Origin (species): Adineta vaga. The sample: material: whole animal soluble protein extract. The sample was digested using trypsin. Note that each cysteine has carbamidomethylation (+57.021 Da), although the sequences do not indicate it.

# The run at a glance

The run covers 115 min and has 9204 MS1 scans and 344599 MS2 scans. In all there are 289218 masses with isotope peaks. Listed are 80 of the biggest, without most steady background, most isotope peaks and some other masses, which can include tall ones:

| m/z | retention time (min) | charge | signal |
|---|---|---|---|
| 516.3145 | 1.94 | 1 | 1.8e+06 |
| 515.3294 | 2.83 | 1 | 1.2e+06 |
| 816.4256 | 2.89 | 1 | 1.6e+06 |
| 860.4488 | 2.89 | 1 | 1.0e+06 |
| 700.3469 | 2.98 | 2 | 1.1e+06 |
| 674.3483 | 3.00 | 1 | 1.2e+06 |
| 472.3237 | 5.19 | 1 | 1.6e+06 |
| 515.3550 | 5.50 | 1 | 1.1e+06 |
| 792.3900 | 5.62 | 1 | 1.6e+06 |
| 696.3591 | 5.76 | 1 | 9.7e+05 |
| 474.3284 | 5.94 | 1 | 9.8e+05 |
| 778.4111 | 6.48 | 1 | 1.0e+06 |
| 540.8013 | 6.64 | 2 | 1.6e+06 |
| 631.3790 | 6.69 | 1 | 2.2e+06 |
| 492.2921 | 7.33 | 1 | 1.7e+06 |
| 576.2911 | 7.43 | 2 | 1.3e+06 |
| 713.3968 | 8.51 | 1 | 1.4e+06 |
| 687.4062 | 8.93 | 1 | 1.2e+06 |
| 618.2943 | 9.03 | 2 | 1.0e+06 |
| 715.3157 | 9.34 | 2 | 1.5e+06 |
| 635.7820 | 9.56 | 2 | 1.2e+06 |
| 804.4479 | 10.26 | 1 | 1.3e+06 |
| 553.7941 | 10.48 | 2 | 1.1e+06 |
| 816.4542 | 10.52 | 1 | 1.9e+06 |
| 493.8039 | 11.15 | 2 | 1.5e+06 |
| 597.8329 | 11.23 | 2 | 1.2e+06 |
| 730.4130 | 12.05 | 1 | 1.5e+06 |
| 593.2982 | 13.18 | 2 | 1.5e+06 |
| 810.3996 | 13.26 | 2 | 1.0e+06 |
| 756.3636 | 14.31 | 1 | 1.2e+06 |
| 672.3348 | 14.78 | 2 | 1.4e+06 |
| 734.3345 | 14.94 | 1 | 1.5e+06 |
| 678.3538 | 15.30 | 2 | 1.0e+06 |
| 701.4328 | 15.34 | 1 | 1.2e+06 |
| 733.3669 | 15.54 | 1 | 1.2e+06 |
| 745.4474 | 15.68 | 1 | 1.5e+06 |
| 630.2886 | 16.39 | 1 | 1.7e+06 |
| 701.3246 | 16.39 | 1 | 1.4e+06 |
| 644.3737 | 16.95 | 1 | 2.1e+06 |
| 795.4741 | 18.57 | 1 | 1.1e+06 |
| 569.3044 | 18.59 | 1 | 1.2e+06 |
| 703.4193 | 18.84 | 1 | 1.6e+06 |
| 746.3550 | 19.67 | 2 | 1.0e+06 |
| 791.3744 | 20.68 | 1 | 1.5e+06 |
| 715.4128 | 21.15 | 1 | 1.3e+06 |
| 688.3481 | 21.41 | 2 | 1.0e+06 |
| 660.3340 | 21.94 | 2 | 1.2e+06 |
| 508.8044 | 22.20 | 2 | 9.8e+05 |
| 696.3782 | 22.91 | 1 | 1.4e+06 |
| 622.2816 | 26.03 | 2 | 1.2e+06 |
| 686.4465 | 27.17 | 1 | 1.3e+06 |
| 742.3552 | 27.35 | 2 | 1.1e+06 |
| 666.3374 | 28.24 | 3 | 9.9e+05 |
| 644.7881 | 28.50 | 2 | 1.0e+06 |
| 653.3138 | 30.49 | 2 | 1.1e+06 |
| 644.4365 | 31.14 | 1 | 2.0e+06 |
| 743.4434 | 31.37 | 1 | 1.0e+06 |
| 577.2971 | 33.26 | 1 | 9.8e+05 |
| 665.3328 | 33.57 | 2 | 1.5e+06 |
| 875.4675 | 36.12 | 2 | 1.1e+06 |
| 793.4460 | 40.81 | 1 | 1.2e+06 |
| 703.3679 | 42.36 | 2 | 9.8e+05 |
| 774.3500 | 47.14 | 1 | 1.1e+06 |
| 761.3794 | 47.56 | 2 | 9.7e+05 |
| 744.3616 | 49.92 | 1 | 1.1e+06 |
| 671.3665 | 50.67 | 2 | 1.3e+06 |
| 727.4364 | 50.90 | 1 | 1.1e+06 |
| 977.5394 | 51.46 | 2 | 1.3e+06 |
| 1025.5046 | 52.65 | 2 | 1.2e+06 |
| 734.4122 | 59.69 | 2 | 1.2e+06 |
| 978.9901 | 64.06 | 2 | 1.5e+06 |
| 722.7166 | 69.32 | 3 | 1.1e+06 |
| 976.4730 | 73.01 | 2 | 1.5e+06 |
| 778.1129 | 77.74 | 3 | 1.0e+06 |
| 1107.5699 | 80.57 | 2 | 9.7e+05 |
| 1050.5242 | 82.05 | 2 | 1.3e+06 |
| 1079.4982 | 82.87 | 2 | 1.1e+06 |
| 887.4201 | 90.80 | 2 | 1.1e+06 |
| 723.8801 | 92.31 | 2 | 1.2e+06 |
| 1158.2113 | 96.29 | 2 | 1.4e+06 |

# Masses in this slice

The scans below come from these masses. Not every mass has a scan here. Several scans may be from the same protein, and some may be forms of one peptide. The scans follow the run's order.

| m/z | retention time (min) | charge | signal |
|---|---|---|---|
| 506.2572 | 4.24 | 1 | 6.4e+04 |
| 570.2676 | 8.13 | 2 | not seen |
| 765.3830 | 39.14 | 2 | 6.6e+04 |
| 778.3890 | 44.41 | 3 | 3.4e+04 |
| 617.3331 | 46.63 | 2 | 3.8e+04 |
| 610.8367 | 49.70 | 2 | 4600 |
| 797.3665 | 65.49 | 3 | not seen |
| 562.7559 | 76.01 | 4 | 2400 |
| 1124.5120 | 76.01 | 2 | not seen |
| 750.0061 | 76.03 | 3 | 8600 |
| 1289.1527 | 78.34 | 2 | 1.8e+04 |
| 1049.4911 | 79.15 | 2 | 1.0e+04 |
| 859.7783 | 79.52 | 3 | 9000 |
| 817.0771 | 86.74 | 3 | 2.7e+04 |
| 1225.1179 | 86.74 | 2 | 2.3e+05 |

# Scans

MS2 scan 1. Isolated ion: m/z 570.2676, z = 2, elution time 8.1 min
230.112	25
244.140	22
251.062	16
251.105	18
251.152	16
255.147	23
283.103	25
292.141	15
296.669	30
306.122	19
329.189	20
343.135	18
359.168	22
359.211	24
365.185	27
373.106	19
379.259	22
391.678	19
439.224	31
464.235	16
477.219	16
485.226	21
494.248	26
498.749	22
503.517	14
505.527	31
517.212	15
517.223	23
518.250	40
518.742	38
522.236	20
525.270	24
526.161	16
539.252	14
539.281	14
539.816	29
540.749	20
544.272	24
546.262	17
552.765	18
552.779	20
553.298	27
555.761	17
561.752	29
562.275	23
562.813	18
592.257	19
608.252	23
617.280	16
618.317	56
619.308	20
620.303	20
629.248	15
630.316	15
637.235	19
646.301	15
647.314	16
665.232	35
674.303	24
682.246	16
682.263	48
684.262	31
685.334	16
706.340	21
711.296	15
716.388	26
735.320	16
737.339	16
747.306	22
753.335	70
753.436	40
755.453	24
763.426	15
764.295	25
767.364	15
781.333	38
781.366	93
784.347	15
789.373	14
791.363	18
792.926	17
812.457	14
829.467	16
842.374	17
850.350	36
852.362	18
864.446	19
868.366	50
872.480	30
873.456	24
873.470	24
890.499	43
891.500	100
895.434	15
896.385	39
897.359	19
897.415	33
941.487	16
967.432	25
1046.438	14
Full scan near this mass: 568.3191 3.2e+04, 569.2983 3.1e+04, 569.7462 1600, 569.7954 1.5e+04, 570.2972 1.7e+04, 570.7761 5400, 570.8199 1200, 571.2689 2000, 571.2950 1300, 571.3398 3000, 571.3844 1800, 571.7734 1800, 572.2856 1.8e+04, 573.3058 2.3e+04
Peptide: SRDYCVSPR
Confidence in the match: 0.98
Fragment annotation: 359.211 = y3, 781.366 = y6, 896.385 = y7, 244.140 = b2, 359.168 = b3, 522.236 = b4, 682.263 = b5, 781.333 = b6, 868.366 = b7, 255.147 = y2-NH3, 665.232 = b5-NH3, 764.295 = b6-NH3, 850.350 = b7-H2O, 753.335 = a6, 561.752 = precursor-NH3²⁺

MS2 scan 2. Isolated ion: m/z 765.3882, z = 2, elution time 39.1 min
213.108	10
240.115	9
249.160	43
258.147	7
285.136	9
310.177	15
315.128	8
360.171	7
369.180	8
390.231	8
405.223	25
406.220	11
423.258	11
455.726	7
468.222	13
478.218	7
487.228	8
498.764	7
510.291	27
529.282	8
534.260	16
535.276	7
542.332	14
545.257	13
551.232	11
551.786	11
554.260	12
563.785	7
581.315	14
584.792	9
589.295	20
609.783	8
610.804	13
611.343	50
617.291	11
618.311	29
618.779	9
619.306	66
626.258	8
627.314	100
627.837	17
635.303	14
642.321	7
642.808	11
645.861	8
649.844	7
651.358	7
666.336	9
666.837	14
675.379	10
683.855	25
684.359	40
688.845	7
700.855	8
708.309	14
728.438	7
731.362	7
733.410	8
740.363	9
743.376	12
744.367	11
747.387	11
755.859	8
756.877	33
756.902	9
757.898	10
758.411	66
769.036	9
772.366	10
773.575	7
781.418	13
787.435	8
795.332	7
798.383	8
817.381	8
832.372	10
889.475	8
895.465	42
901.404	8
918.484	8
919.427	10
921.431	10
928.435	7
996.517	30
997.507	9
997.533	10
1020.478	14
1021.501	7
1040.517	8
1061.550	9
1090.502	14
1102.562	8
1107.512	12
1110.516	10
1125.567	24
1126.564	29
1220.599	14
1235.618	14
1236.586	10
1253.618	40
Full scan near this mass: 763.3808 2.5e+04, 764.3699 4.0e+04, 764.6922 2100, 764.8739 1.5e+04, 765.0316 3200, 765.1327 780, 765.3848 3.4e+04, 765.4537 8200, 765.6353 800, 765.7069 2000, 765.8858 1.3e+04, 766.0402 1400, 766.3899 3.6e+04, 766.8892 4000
Peptide: YIQETHFTSIYK
Confidence in the match: 0.50
Alternatives: YIQETHFTSLYK (0.50)
Fragment annotation, assuming the first: 310.177 = y2, 423.258 = y3, 510.291 = y4, 611.343 = y5, 758.411 = y6, 895.465 = y7, 996.517 = y8, 498.764 = y8²⁺, 1125.567 = y9, 1253.618 = y10, 627.314 = y10²⁺, 683.855 = y11²⁺, 534.260 = b4, 635.303 = b5, 772.366 = b6, 919.427 = b7, 1020.478 = b8, 1107.512 = b9, 554.260 = b9²⁺, 1220.599 = b10, 610.804 = b10²⁺, 1235.618 = y10-H2O, 1236.586 = y10-NH3, 618.311 = y10-H2O²⁺, 617.291 = b5-H2O, 1090.502 = b9-NH3, 545.257 = b9-H2O²⁺, 249.160 = a2, 744.367 = a6, 756.877 = precursor-NH3²⁺, 285.136 = internal HF, 487.228 = internal THFT, 684.359 = y11²⁺ M+1, 1126.564 = y9 M+1

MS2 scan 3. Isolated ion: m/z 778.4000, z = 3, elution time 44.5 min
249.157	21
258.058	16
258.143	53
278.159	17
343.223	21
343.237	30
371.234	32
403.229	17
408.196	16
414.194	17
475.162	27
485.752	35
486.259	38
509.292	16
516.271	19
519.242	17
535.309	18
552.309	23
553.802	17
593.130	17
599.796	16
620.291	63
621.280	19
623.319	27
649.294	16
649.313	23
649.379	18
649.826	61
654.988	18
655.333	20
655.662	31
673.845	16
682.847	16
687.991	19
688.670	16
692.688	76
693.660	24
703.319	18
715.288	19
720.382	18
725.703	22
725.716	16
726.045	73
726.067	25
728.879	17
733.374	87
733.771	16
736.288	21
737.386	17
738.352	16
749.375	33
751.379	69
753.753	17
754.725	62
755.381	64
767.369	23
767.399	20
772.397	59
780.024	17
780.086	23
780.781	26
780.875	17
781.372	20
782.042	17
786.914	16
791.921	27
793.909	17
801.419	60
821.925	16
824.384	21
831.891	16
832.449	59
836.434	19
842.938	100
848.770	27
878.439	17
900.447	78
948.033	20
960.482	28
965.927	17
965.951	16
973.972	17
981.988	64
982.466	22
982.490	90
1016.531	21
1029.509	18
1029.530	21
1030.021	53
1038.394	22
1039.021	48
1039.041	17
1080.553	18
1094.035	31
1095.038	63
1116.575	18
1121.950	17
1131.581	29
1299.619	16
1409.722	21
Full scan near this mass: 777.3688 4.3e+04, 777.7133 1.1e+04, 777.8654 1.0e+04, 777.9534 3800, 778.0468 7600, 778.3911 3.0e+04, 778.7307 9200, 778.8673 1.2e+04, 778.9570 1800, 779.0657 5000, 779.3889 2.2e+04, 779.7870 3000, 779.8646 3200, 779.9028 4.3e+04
Peptide: ASVLYDKPTNQFHVLTNEEK
Confidence in the match: 0.99
Fragment annotation: 519.242 = y4, 620.291 = y5, 733.374 = y6, 832.449 = y7, 1116.575 = y9, 842.938 = y14²⁺, 900.447 = y15²⁺, 981.988 = y16²⁺, 692.688 = y17³⁺, 1131.581 = y19²⁺, 754.725 = y19³⁺, 258.143 = b3, 371.234 = b4, 649.313 = b6, 682.847 = b12²⁺, 751.379 = b13²⁺, 1029.509 = b18²⁺, 1094.035 = b19²⁺, 1030.021 = y17-NH3²⁺, 673.845 = b12-H2O²⁺, 343.237 = a4, 772.397 = precursor-H2O³⁺, 982.490 = y16²⁺ M+1

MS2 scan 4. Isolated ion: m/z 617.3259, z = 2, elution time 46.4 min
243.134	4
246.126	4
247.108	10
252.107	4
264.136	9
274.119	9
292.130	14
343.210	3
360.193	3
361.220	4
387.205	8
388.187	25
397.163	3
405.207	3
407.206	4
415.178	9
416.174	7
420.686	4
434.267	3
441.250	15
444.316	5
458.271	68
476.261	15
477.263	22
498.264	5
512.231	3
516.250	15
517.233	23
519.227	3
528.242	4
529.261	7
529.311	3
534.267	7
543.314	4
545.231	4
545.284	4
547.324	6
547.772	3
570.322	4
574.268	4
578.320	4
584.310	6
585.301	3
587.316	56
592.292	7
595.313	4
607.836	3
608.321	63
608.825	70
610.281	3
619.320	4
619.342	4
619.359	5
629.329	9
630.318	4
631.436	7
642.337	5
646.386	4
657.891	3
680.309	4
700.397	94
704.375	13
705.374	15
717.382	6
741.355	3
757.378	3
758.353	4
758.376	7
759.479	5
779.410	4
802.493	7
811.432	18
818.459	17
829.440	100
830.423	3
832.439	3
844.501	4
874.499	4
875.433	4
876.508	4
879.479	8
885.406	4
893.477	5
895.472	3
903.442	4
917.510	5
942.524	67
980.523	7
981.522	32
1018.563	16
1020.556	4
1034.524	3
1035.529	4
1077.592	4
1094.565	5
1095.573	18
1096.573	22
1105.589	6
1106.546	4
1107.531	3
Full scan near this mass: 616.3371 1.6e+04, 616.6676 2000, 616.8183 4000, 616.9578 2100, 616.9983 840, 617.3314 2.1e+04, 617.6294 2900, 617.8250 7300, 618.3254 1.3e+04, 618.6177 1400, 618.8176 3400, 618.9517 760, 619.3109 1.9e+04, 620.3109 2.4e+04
Peptide: QYLELEPSVR
Confidence in the match: 0.99
Fragment annotation: 361.220 = y3, 458.271 = y4, 587.316 = y5, 700.397 = y6, 829.440 = y7, 942.524 = y8, 1105.589 = y9, 292.130 = b2, 405.207 = b3, 343.210 = y3-H2O, 441.250 = y4-NH3, 811.432 = y7-H2O, 274.119 = b2-H2O, 387.205 = b3-H2O, 388.187 = b3-NH3, 516.250 = b4-H2O, 517.233 = b4-NH3, 629.329 = b5-H2O, 630.318 = b5-NH3, 758.376 = b6-H2O, 264.136 = a2, 608.321 = precursor-H2O²⁺, 243.134 = internal LE, 608.825 = precursor-H2O²⁺ M+1

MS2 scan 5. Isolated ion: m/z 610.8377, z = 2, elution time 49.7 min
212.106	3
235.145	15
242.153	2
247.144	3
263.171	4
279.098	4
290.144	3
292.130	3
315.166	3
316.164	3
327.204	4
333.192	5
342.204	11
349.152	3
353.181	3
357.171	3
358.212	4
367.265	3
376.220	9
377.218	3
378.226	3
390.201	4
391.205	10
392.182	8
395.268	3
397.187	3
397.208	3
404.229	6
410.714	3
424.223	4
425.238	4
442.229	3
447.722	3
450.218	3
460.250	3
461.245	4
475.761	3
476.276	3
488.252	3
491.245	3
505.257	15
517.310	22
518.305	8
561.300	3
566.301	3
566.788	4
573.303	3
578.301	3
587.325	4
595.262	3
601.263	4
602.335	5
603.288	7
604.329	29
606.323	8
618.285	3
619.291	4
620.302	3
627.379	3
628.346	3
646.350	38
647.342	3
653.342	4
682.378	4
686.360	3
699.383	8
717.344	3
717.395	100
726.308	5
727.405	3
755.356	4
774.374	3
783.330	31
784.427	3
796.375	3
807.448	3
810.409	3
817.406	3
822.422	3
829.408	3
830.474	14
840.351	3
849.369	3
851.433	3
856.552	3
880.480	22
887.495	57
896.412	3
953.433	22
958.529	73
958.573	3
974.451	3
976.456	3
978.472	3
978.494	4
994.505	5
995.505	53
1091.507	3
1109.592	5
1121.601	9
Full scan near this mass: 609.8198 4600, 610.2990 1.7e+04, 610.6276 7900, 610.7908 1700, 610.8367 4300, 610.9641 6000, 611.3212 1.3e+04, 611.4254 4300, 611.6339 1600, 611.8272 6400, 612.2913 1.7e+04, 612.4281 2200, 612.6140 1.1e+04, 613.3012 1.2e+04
Peptide: VYAGIAELATGR
Confidence in the match: 0.99
Fragment annotation: 333.192 = y3, 404.229 = y4, 517.310 = y5, 646.350 = y6, 717.395 = y7, 830.474 = y8, 887.495 = y9, 958.529 = y10, 1121.601 = y11, 561.300 = y11²⁺, 391.205 = b4, 628.346 = y6-H2O, 315.166 = y6-NH3²⁺, 699.383 = y7-H2O, 316.164 = b3-H2O, 686.360 = b7-H2O, 235.145 = a2, 242.153 = internal AGI, 292.130 = internal YAG

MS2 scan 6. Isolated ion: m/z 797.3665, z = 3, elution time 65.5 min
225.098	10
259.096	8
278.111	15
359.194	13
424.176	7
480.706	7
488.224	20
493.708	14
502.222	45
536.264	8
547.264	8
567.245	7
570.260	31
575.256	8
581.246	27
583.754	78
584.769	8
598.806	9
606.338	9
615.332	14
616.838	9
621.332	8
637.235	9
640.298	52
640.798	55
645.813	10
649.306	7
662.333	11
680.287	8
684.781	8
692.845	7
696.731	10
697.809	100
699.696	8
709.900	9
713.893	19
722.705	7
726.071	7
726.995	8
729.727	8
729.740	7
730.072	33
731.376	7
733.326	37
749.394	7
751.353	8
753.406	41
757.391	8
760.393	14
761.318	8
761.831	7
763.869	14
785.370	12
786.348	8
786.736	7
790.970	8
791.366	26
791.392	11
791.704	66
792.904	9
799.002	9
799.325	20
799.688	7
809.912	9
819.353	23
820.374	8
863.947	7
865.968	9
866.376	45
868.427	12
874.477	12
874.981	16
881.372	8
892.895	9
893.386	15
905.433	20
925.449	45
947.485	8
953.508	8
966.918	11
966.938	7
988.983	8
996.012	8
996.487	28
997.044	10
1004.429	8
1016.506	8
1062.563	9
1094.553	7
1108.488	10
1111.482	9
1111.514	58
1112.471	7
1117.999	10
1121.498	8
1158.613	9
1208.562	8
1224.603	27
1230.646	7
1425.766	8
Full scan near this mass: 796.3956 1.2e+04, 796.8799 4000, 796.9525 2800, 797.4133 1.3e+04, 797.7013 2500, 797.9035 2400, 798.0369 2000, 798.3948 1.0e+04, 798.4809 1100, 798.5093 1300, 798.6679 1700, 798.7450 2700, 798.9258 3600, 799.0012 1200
Peptide: RGHDDLGDHYLDAGDFFNAVR
Confidence in the match: 0.99
Fragment annotation: 606.338 = y5, 753.406 = y6, 868.427 = y7, 925.449 = y8, 996.487 = y9, 1111.514 = y10, 1224.603 = y11, 820.374 = y14²⁺, 905.433 = y16²⁺, 581.246 = b5, 751.353 = b7, 866.376 = b8, 502.222 = b9²⁺, 583.754 = b10²⁺, 640.298 = b11²⁺, 697.809 = b12²⁺, 733.326 = b13²⁺, 761.831 = b14²⁺, 819.353 = b15²⁺, 892.895 = b16²⁺, 1108.488 = b20²⁺, 547.264 = y10-H2O²⁺, 225.098 = b4-NH3²⁺, 493.708 = b9-NH3²⁺, 791.366 = precursor-H2O³⁺, 791.704 = precursor-NH3³⁺, 640.798 = b11²⁺ M+1

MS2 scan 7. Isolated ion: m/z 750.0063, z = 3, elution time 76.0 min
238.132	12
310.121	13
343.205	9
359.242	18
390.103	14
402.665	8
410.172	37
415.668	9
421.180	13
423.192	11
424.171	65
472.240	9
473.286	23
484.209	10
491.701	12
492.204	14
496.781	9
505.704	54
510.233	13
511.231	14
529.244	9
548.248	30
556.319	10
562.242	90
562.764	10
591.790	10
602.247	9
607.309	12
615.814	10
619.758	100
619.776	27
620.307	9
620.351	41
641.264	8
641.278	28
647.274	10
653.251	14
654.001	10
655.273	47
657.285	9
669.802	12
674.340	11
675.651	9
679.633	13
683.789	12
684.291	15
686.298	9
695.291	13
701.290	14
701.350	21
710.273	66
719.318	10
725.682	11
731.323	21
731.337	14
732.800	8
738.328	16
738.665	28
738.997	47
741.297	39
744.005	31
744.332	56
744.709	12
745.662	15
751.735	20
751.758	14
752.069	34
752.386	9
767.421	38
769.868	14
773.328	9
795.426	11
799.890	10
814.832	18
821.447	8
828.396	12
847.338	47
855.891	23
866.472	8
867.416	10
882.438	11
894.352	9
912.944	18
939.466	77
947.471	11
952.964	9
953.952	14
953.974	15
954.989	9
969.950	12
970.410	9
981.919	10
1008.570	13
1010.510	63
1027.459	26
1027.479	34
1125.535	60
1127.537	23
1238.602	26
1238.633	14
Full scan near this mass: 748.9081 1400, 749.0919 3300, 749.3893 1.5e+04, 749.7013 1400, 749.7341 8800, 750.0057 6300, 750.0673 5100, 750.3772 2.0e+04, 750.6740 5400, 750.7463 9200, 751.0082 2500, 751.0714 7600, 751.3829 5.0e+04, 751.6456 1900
Peptide: GHDDLGDHYLDAGDFFNAIR
Confidence in the match: 0.99
Fragment annotation: 359.242 = y3, 473.286 = y4, 620.351 = y5, 767.421 = y6, 882.438 = y7, 939.466 = y8, 1010.510 = y9, 1125.535 = y10, 1238.602 = y11, 701.350 = y12²⁺, 769.868 = y13²⁺, 855.891 = y15²⁺, 969.950 = y17²⁺, 1027.459 = y18²⁺, 710.273 = b7, 847.338 = b8, 424.171 = b8²⁺, 505.704 = b9²⁺, 562.242 = b10²⁺, 619.758 = b11²⁺, 655.273 = b12²⁺, 683.789 = b13²⁺, 741.297 = b14²⁺, 814.832 = b15²⁺, 744.005 = precursor-H2O³⁺, 744.332 = precursor-NH3³⁺, 410.172 = internal DFF, 684.291 = b13²⁺ M+1

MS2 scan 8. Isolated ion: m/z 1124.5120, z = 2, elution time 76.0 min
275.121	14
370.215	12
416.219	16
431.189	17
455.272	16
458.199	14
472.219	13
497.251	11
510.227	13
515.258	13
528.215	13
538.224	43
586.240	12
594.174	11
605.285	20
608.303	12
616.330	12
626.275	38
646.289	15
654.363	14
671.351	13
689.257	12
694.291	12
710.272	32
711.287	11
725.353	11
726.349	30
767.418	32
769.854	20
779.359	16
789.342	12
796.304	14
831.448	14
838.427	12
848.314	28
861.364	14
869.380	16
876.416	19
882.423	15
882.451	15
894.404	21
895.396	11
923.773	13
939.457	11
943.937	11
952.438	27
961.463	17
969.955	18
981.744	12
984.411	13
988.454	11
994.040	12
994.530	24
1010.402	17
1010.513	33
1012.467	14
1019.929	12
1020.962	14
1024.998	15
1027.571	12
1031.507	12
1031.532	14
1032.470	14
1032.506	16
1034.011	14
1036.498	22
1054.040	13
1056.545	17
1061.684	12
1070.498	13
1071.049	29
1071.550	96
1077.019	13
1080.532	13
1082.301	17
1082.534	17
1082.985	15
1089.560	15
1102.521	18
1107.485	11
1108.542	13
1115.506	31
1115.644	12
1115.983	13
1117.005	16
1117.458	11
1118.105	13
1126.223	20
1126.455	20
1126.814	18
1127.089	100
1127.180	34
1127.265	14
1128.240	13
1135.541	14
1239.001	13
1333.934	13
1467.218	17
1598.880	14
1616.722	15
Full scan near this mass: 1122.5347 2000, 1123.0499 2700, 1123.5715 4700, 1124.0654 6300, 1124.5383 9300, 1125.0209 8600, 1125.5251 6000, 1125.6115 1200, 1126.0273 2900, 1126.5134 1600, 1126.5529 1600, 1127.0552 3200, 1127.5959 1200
Same neutral mass as scan 7, at another charge and at about the same time. Recurring here: that scan's b7, y6, y7, y8, y9 and y17²⁺.
Peptide: GHDDLGDHYLDAGDFFNAIR
Confidence in the match: 0.90
Fragment annotation: 767.418 = y6, 882.451 = y7, 939.457 = y8, 1010.513 = y9, 969.955 = y17²⁺, 538.224 = b5, 710.272 = b7, 1010.402 = b9, 455.272 = y4-H2O, 510.227 = a5, 1115.506 = precursor-H2O²⁺, 1115.983 = precursor-NH3²⁺

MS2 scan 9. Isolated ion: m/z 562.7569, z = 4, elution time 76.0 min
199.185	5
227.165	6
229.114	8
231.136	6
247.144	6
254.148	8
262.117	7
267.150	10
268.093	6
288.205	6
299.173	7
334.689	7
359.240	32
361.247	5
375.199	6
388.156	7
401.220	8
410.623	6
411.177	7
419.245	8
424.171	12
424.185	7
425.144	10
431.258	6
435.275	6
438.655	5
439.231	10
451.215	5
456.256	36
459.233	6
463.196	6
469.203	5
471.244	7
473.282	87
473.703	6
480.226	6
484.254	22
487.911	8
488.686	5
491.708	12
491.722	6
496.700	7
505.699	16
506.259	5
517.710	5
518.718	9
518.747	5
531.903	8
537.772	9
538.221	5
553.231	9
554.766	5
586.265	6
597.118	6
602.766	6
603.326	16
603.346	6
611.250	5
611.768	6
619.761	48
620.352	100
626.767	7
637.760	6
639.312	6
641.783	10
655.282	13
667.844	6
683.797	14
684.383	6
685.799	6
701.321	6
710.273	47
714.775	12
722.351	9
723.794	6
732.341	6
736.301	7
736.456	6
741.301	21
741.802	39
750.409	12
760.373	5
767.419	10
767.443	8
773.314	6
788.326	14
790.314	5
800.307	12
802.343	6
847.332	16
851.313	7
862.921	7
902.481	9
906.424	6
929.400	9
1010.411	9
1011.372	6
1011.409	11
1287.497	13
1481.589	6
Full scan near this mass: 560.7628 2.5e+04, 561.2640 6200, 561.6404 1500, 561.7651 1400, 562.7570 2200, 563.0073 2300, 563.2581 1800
Same neutral mass as scan 7, at another charge and at about the same time. Recurring here: that scan's b11²⁺, b12²⁺, b13²⁺, b14²⁺, y3, y4, y5 and y6.
Peptide: GHDDLGDHYLDAGDFFNAIR
Confidence in the match: 0.99
Fragment annotation: 288.205 = y2, 359.240 = y3, 473.282 = y4, 620.352 = y5, 767.419 = y6, 425.144 = b4, 538.221 = b5, 710.273 = b7, 847.332 = b8, 424.171 = b8²⁺, 1010.411 = b9, 505.699 = b9²⁺, 619.761 = b11²⁺, 655.282 = b12²⁺, 683.797 = b13²⁺, 1481.589 = b14, 741.301 = b14²⁺, 456.256 = y4-NH3, 603.326 = y5-NH3, 554.766 = y10-NH3²⁺, 496.700 = b9-H2O²⁺, 553.231 = b10-H2O²⁺, 262.117 = internal FN, 299.173 = internal NAI, 480.226 = internal FFNA

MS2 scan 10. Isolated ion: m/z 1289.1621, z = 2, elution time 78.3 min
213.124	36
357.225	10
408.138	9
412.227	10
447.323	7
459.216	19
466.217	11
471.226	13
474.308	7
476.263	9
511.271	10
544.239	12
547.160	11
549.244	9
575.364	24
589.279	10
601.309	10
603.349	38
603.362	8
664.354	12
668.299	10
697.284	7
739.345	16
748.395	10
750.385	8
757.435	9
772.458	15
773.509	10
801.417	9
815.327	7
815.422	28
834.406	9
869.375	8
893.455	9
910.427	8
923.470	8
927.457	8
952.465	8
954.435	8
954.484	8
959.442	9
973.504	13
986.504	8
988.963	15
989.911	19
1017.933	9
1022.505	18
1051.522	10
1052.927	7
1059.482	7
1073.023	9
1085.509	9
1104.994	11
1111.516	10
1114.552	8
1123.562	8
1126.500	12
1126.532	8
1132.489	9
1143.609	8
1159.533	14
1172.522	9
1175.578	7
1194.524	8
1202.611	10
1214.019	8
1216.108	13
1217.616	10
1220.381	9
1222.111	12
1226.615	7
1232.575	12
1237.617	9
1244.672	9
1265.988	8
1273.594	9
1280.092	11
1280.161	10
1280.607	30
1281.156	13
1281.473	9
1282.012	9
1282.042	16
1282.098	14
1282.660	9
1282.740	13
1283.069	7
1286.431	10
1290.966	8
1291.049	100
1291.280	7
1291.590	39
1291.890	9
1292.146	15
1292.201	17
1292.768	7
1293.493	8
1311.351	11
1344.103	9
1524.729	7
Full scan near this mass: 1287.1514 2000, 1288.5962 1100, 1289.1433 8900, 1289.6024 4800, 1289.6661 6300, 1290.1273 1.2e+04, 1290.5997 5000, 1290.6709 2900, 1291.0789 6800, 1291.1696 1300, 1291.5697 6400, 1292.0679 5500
Peptide: KVFVEPDGTGLTCSLSNNVLDAIK
Confidence in the match: 0.90
Fragment annotation: 772.458 = y7, 1175.578 = y22²⁺, 474.308 = b4, 603.349 = b5, 815.422 = b7, 973.504 = b9, 1143.609 = b11, 1244.672 = b12, 1216.108 = b23²⁺, 357.225 = b3-H2O, 1280.161 = precursor-H2O²⁺

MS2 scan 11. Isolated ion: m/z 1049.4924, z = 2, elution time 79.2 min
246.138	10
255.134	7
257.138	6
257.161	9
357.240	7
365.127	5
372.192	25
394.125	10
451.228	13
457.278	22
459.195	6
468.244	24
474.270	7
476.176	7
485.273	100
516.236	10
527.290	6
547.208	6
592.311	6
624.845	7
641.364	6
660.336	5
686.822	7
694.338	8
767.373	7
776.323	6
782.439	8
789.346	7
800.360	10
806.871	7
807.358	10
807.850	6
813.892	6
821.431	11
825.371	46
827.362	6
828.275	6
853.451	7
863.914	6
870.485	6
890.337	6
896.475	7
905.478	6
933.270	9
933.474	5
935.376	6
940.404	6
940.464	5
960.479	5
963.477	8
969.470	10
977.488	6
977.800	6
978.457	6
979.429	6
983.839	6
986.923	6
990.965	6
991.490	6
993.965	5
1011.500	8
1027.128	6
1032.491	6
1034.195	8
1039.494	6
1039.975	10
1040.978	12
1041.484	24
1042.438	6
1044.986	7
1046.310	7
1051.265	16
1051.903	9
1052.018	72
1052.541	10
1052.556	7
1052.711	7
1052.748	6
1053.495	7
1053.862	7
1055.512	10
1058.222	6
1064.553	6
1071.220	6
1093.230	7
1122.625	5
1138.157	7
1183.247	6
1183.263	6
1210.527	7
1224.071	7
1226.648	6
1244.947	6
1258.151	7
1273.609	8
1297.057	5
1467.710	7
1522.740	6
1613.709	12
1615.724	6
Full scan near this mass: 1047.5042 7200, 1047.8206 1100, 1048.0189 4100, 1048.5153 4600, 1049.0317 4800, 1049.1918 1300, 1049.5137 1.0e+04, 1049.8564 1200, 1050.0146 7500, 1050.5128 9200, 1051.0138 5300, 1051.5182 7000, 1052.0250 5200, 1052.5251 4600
Peptide: KQN(deam)ISLPNDFDTAWYER
Confidence in the match: 0.55
Alternatives: KQ(deam)NISLPNDFDTAWYER (0.30)
Fragment annotation, assuming the first: 940.404 = y7, 1613.709 = y13, 807.358 = y13²⁺, 863.914 = y14²⁺, 257.161 = b2, 372.192 = b3, 485.273 = b4, 782.439 = b7, 896.475 = b8, 1011.500 = b9, 1273.609 = b11, 468.244 = b4-NH3, 457.278 = a4, 1040.978 = precursor-NH3²⁺, 1041.484 = precursor-NH3²⁺ M+1

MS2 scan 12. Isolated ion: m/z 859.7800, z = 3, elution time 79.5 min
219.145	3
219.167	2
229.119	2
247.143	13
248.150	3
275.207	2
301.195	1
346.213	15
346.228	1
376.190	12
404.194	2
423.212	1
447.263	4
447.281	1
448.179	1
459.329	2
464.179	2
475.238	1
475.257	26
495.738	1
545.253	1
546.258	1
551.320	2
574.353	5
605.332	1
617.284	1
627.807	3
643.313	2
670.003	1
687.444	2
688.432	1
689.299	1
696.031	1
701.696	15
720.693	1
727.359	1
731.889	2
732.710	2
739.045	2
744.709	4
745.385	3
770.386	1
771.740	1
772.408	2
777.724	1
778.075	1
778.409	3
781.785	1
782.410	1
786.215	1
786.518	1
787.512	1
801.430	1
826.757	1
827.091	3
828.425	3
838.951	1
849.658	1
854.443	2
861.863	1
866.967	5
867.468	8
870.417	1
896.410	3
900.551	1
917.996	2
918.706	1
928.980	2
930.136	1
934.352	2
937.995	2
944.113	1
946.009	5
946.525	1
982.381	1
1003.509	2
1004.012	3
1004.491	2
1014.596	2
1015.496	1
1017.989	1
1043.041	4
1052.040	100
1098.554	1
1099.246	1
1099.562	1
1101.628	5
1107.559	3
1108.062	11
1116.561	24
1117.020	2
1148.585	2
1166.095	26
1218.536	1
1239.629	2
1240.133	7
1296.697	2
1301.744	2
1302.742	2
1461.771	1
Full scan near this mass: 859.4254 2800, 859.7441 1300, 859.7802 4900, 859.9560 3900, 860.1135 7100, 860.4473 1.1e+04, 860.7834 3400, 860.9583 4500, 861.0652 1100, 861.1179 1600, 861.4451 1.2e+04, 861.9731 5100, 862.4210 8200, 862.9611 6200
Peptide: VFVEPDGTGLTCSLSNNVLDAIKK
Confidence in the match: 0.99
Fragment annotation: 275.207 = y2, 459.329 = y4, 574.353 = y5, 687.444 = y6, 786.518 = y7, 900.551 = y8, 1014.596 = y9, 1101.628 = y10, 551.320 = y10²⁺, 1301.744 = y12, 1461.771 = y13, 866.967 = y16²⁺, 946.009 = y18²⁺, 1003.509 = y19²⁺, 1052.040 = y20²⁺, 744.709 = y21³⁺, 1166.095 = y22²⁺, 1239.629 = y23²⁺, 826.757 = y23³⁺, 247.143 = b2, 346.213 = b3, 475.257 = b4, 1116.561 = b11, 1043.041 = y20-H2O²⁺, 1107.559 = y21-H2O²⁺, 1108.062 = y21-NH3²⁺, 1098.554 = b11-H2O, 447.263 = a4, 229.119 = internal VE, 376.190 = internal FVE, 827.091 = y23³⁺ M+1, 867.468 = y16²⁺ M+1, 1004.012 = y19²⁺ M+1, 1099.562 = b11-H2O M+1, 1302.742 = y12 M+1

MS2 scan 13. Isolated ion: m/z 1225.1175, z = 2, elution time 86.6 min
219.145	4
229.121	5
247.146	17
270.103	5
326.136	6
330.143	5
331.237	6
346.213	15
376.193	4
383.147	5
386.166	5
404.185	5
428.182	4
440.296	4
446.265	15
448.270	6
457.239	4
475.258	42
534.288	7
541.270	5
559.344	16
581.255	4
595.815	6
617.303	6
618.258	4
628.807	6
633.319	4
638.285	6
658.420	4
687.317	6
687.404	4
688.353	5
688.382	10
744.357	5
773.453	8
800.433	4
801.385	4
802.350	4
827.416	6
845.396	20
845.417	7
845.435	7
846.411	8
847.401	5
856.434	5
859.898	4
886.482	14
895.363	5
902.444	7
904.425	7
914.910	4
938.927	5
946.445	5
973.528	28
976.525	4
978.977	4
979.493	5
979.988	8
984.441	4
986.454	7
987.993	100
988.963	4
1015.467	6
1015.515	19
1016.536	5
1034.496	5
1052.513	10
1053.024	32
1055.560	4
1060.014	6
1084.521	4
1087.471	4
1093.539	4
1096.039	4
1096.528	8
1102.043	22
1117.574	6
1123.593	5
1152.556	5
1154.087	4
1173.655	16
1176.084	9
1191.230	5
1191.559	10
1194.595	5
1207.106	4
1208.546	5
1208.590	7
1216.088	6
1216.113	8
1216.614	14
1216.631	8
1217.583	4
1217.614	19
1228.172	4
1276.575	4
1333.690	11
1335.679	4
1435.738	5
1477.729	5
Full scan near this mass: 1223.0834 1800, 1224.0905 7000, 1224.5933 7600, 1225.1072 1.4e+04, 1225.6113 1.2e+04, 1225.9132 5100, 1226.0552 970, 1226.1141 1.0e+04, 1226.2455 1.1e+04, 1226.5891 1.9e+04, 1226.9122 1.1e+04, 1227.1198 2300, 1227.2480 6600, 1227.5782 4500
Relative to scan 10, this peptide measures about 128.09 Da lighter. Shifted by that mass: that scan's b4 to 346.213 (b3 here), b5 to 475.258 (b4 here), b9 to 845.396 (b8 here), b11 to 1015.515 (b10 here).
Peptide: VFVEPDGTGLTCSLSNNVLDAIK
Confidence in the match: 0.99
Fragment annotation: 331.237 = y3, 446.265 = y4, 559.344 = y5, 658.420 = y6, 886.482 = y8, 973.528 = y9, 1173.655 = y11, 1333.690 = y12, 987.993 = y19²⁺, 1052.513 = y20²⁺, 1102.043 = y21²⁺, 247.146 = b2, 346.213 = b3, 475.258 = b4, 744.357 = b7, 845.396 = b8, 1015.515 = b10, 1276.575 = b12, 978.977 = y19-H2O²⁺, 979.493 = y19-NH3²⁺, 1093.539 = y21-NH3²⁺, 457.239 = b4-H2O, 219.145 = a2, 1216.113 = precursor-H2O²⁺, 1216.614 = precursor-NH3²⁺, 979.988 = y19-NH3²⁺ M+1

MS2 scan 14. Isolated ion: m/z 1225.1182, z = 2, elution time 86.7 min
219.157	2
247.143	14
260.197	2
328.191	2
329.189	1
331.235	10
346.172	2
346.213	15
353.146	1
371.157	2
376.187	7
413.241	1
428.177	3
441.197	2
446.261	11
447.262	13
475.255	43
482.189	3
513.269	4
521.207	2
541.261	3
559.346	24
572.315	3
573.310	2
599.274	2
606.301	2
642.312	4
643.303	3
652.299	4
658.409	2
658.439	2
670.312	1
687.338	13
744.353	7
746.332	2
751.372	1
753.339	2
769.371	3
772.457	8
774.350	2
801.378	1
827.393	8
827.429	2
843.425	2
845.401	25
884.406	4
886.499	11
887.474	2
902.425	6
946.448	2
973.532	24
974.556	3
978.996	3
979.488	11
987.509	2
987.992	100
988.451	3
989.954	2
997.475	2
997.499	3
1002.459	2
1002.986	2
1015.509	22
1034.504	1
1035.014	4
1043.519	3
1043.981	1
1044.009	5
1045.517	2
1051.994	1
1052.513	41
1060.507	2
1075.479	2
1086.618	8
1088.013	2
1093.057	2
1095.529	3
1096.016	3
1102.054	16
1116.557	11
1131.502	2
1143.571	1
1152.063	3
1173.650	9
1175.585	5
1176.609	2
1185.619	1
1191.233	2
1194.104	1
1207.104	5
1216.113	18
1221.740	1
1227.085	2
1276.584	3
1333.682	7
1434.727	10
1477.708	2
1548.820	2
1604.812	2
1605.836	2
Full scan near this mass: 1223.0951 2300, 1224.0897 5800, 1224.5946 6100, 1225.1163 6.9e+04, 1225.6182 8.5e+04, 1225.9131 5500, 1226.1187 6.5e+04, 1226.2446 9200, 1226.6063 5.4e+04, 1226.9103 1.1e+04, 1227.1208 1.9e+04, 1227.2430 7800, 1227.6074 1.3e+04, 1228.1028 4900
The same precursor as scan 13 and at about the same time. The peaks in common include scan 13's y6, y8, y9, y11, y12, y19²⁺, y20²⁺ and y21²⁺.
Peptide: VFVEPDGTGLTCSLSNNVLDAIK
Confidence in the match: 0.99
Fragment annotation: 260.197 = y2, 331.235 = y3, 446.261 = y4, 559.346 = y5, 658.409 = y6, 772.457 = y7, 886.499 = y8, 973.532 = y9, 1086.618 = y10, 1173.650 = y11, 1333.682 = y12, 1434.727 = y13, 987.992 = y19²⁺, 1052.513 = y20²⁺, 1102.054 = y21²⁺, 1175.585 = y22²⁺, 247.143 = b2, 346.213 = b3, 475.255 = b4, 572.315 = b5, 687.338 = b6, 744.353 = b7, 845.401 = b8, 902.425 = b9, 1015.509 = b10, 1116.557 = b11, 1276.584 = b12, 978.996 = y19-H2O²⁺, 979.488 = y19-NH3²⁺, 1043.519 = y20-H2O²⁺, 1044.009 = y20-NH3²⁺, 1093.057 = y21-H2O²⁺, 827.393 = b8-H2O, 884.406 = b9-H2O, 997.499 = b10-H2O, 447.262 = a4, 987.509 = a10, 1216.113 = precursor-H2O²⁺, 371.157 = internal PDGT, 376.187 = internal FVE, 413.241 = internal LDAI, 428.177 = internal PDGTG, 441.197 = internal VEPD, 541.261 = internal PDGTGL

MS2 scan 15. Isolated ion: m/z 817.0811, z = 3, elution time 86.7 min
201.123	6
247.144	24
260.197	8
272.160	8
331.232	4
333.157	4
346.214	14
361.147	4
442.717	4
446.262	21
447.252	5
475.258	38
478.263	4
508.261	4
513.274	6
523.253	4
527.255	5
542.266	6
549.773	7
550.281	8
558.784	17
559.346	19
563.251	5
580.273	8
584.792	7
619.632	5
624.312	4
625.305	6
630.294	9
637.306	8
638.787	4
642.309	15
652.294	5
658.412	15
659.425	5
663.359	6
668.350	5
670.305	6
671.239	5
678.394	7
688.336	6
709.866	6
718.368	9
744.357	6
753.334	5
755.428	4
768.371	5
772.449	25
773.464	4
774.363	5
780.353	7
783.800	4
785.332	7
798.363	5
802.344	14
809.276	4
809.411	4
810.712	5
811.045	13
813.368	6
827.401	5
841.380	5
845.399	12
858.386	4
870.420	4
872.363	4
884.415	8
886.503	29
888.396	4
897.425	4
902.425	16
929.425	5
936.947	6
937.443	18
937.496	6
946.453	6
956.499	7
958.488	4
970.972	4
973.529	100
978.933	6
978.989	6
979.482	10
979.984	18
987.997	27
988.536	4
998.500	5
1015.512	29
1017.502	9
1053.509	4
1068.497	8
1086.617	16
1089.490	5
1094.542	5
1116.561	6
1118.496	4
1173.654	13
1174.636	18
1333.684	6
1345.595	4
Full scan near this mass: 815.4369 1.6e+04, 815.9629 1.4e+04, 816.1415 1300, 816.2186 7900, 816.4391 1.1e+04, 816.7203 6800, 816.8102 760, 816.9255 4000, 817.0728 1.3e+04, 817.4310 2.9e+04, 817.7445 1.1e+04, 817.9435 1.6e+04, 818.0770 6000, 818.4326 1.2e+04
The same neutral mass as scan 14, at another charge and at about the same time. The peaks in common include scan 14's y6, y7, y8, y9, y10, y11, y12 and y19²⁺.
Peptide: VFVEPDGTGLTCSLSNNVLDAIK
Confidence in the match: 0.99
Fragment annotation: 260.197 = y2, 331.232 = y3, 446.262 = y4, 559.346 = y5, 658.412 = y6, 772.449 = y7, 886.503 = y8, 973.529 = y9, 1086.617 = y10, 1173.654 = y11, 1333.684 = y12, 987.997 = y19²⁺, 247.144 = b2, 346.214 = b3, 475.258 = b4, 744.357 = b7, 845.399 = b8, 902.425 = b9, 1015.512 = b10, 1116.561 = b11, 755.428 = y7-NH3, 956.499 = y9-NH3, 478.263 = y9-H2O²⁺, 978.989 = y19-H2O²⁺, 979.482 = y19-NH3²⁺, 827.401 = b8-H2O, 884.415 = b9-H2O, 1345.595 = b13-H2O, 201.123 = internal SL, 272.160 = internal TGL, 979.984 = y19-NH3²⁺ M+1

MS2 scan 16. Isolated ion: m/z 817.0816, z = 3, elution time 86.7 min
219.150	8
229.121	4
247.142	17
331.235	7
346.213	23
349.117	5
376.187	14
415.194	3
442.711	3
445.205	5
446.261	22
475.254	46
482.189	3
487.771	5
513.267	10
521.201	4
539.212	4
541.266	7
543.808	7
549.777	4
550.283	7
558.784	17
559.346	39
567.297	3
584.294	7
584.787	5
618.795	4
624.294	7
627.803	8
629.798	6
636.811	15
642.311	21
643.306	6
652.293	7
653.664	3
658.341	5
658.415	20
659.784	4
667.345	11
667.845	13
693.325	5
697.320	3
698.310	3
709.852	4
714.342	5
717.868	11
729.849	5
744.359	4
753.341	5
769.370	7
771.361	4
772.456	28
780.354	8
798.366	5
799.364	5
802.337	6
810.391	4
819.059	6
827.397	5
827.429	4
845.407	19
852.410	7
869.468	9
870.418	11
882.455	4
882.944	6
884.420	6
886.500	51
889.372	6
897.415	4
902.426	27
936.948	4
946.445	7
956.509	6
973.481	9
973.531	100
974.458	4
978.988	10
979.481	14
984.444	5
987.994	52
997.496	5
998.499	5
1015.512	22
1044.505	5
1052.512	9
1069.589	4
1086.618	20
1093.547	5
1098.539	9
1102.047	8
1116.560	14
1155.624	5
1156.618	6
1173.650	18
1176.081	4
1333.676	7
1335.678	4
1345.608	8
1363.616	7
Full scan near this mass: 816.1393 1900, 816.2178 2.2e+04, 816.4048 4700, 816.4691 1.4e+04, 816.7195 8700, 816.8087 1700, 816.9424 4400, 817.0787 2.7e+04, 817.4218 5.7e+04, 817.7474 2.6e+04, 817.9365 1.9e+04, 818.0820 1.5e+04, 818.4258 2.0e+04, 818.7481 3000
Same neutral mass as scan 14, in a different charge state and at about the same time. Shared peaks include scan 14's y8, y9, y10, y11, y12, y19²⁺, y20²⁺ and y21²⁺.
Peptide: VFVEPDGTGLTCSLSNNVLDAIK
Confidence in the match: 0.99
Fragment annotation: 331.235 = y3, 446.261 = y4, 559.346 = y5, 658.415 = y6, 772.456 = y7, 886.500 = y8, 973.531 = y9, 1086.618 = y10, 543.808 = y10²⁺, 1173.650 = y11, 1333.676 = y12, 667.345 = y12²⁺, 717.868 = y13²⁺, 987.994 = y19²⁺, 1052.512 = y20²⁺, 1102.047 = y21²⁺, 247.142 = b2, 346.213 = b3, 475.254 = b4, 744.359 = b7, 845.407 = b8, 902.426 = b9, 1015.512 = b10, 1116.560 = b11, 1363.616 = b13, 869.468 = y8-NH3, 956.509 = y9-NH3, 1069.589 = y10-NH3, 1156.618 = y11-NH3, 658.341 = y12-H2O²⁺, 978.988 = y19-H2O²⁺, 979.481 = y19-NH3²⁺, 1093.547 = y21-NH3²⁺, 827.397 = b8-H2O, 884.420 = b9-H2O, 997.496 = b10-H2O, 1098.539 = b11-H2O, 1345.608 = b13-H2O, 219.150 = a2, 229.121 = internal VE, 349.117 = internal TCS, 376.187 = internal FVE, 415.194 = internal SNNV, 541.266 = internal PDGTGL, 667.845 = y12²⁺ M+1, 998.499 = b10-H2O M+1

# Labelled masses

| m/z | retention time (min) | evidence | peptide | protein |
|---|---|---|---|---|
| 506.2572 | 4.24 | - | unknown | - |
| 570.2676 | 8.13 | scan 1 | SRDYCVSPR | a variant or close relative of PCI domain-containing protein (A0A813P8I0) |
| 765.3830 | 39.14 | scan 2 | YIQETHFTSIYK (I or L uncertain) | a variant or close relative of PCI domain-containing protein (A0A813P8I0) |
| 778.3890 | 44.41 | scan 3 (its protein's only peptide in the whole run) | ASVLYDKPTNQFHVLTNEEK | Chitobiosyldiphosphodolichol beta-mannosyltransferase (A0A814APZ9) (rests on one peptide) |
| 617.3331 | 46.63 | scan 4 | QYLELEPSVR | a variant or close relative of PCI domain-containing protein (A0A813P8I0) |
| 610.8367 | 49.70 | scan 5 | VYAGIAELATGR | a variant or close relative of PCI domain-containing protein (A0A813P8I0) |
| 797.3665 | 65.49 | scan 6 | RGHDDLGDHYLDAGDFFNAVR | PCI domain-containing protein (A0A813P8I0) |
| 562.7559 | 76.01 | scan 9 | GHDDLGDHYLDAGDFFNAIR | a variant or close relative of PCI domain-containing protein (A0A813P8I0) |
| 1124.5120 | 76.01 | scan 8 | GHDDLGDHYLDAGDFFNAIR | a variant or close relative of PCI domain-containing protein (A0A813P8I0) |
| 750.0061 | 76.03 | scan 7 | GHDDLGDHYLDAGDFFNAIR | a variant or close relative of PCI domain-containing protein (A0A813P8I0) |
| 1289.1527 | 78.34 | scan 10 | KVFVEPDGTGLTCSLSNNVLDAIK | Peroxiredoxin-5 (A0A815ANZ9) |
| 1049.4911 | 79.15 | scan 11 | KQN(deam)ISLPNDFDTAWYER (site uncertain) | PCI domain-containing protein (A0A813P8I0) |
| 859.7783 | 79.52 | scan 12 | VFVEPDGTGLTCSLSNNVLDAIKK | Peroxiredoxin-5 (A0A815ANZ9) |
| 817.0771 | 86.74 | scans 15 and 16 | VFVEPDGTGLTCSLSNNVLDAIK | Peroxiredoxin-5 (A0A815ANZ9) |
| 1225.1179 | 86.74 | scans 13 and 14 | VFVEPDGTGLTCSLSNNVLDAIK | Peroxiredoxin-5 (A0A815ANZ9) |

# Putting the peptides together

- Scans 1, 2, 4, 5, 6, 7, 8, 9 and 11: 7 peptides of PCI domain-containing protein (OKA104_LOCUS43, A0A813P8I0, Adineta steineri) or of its close relatives.
- Scans 10, 12, 13, 14, 15 and 16: 3 peptides of Peroxiredoxin-5 (XAT740_LOCUS26756, A0A815ANZ9, Adineta ricciae). These scans cover residues 167-191 of its 196 residues.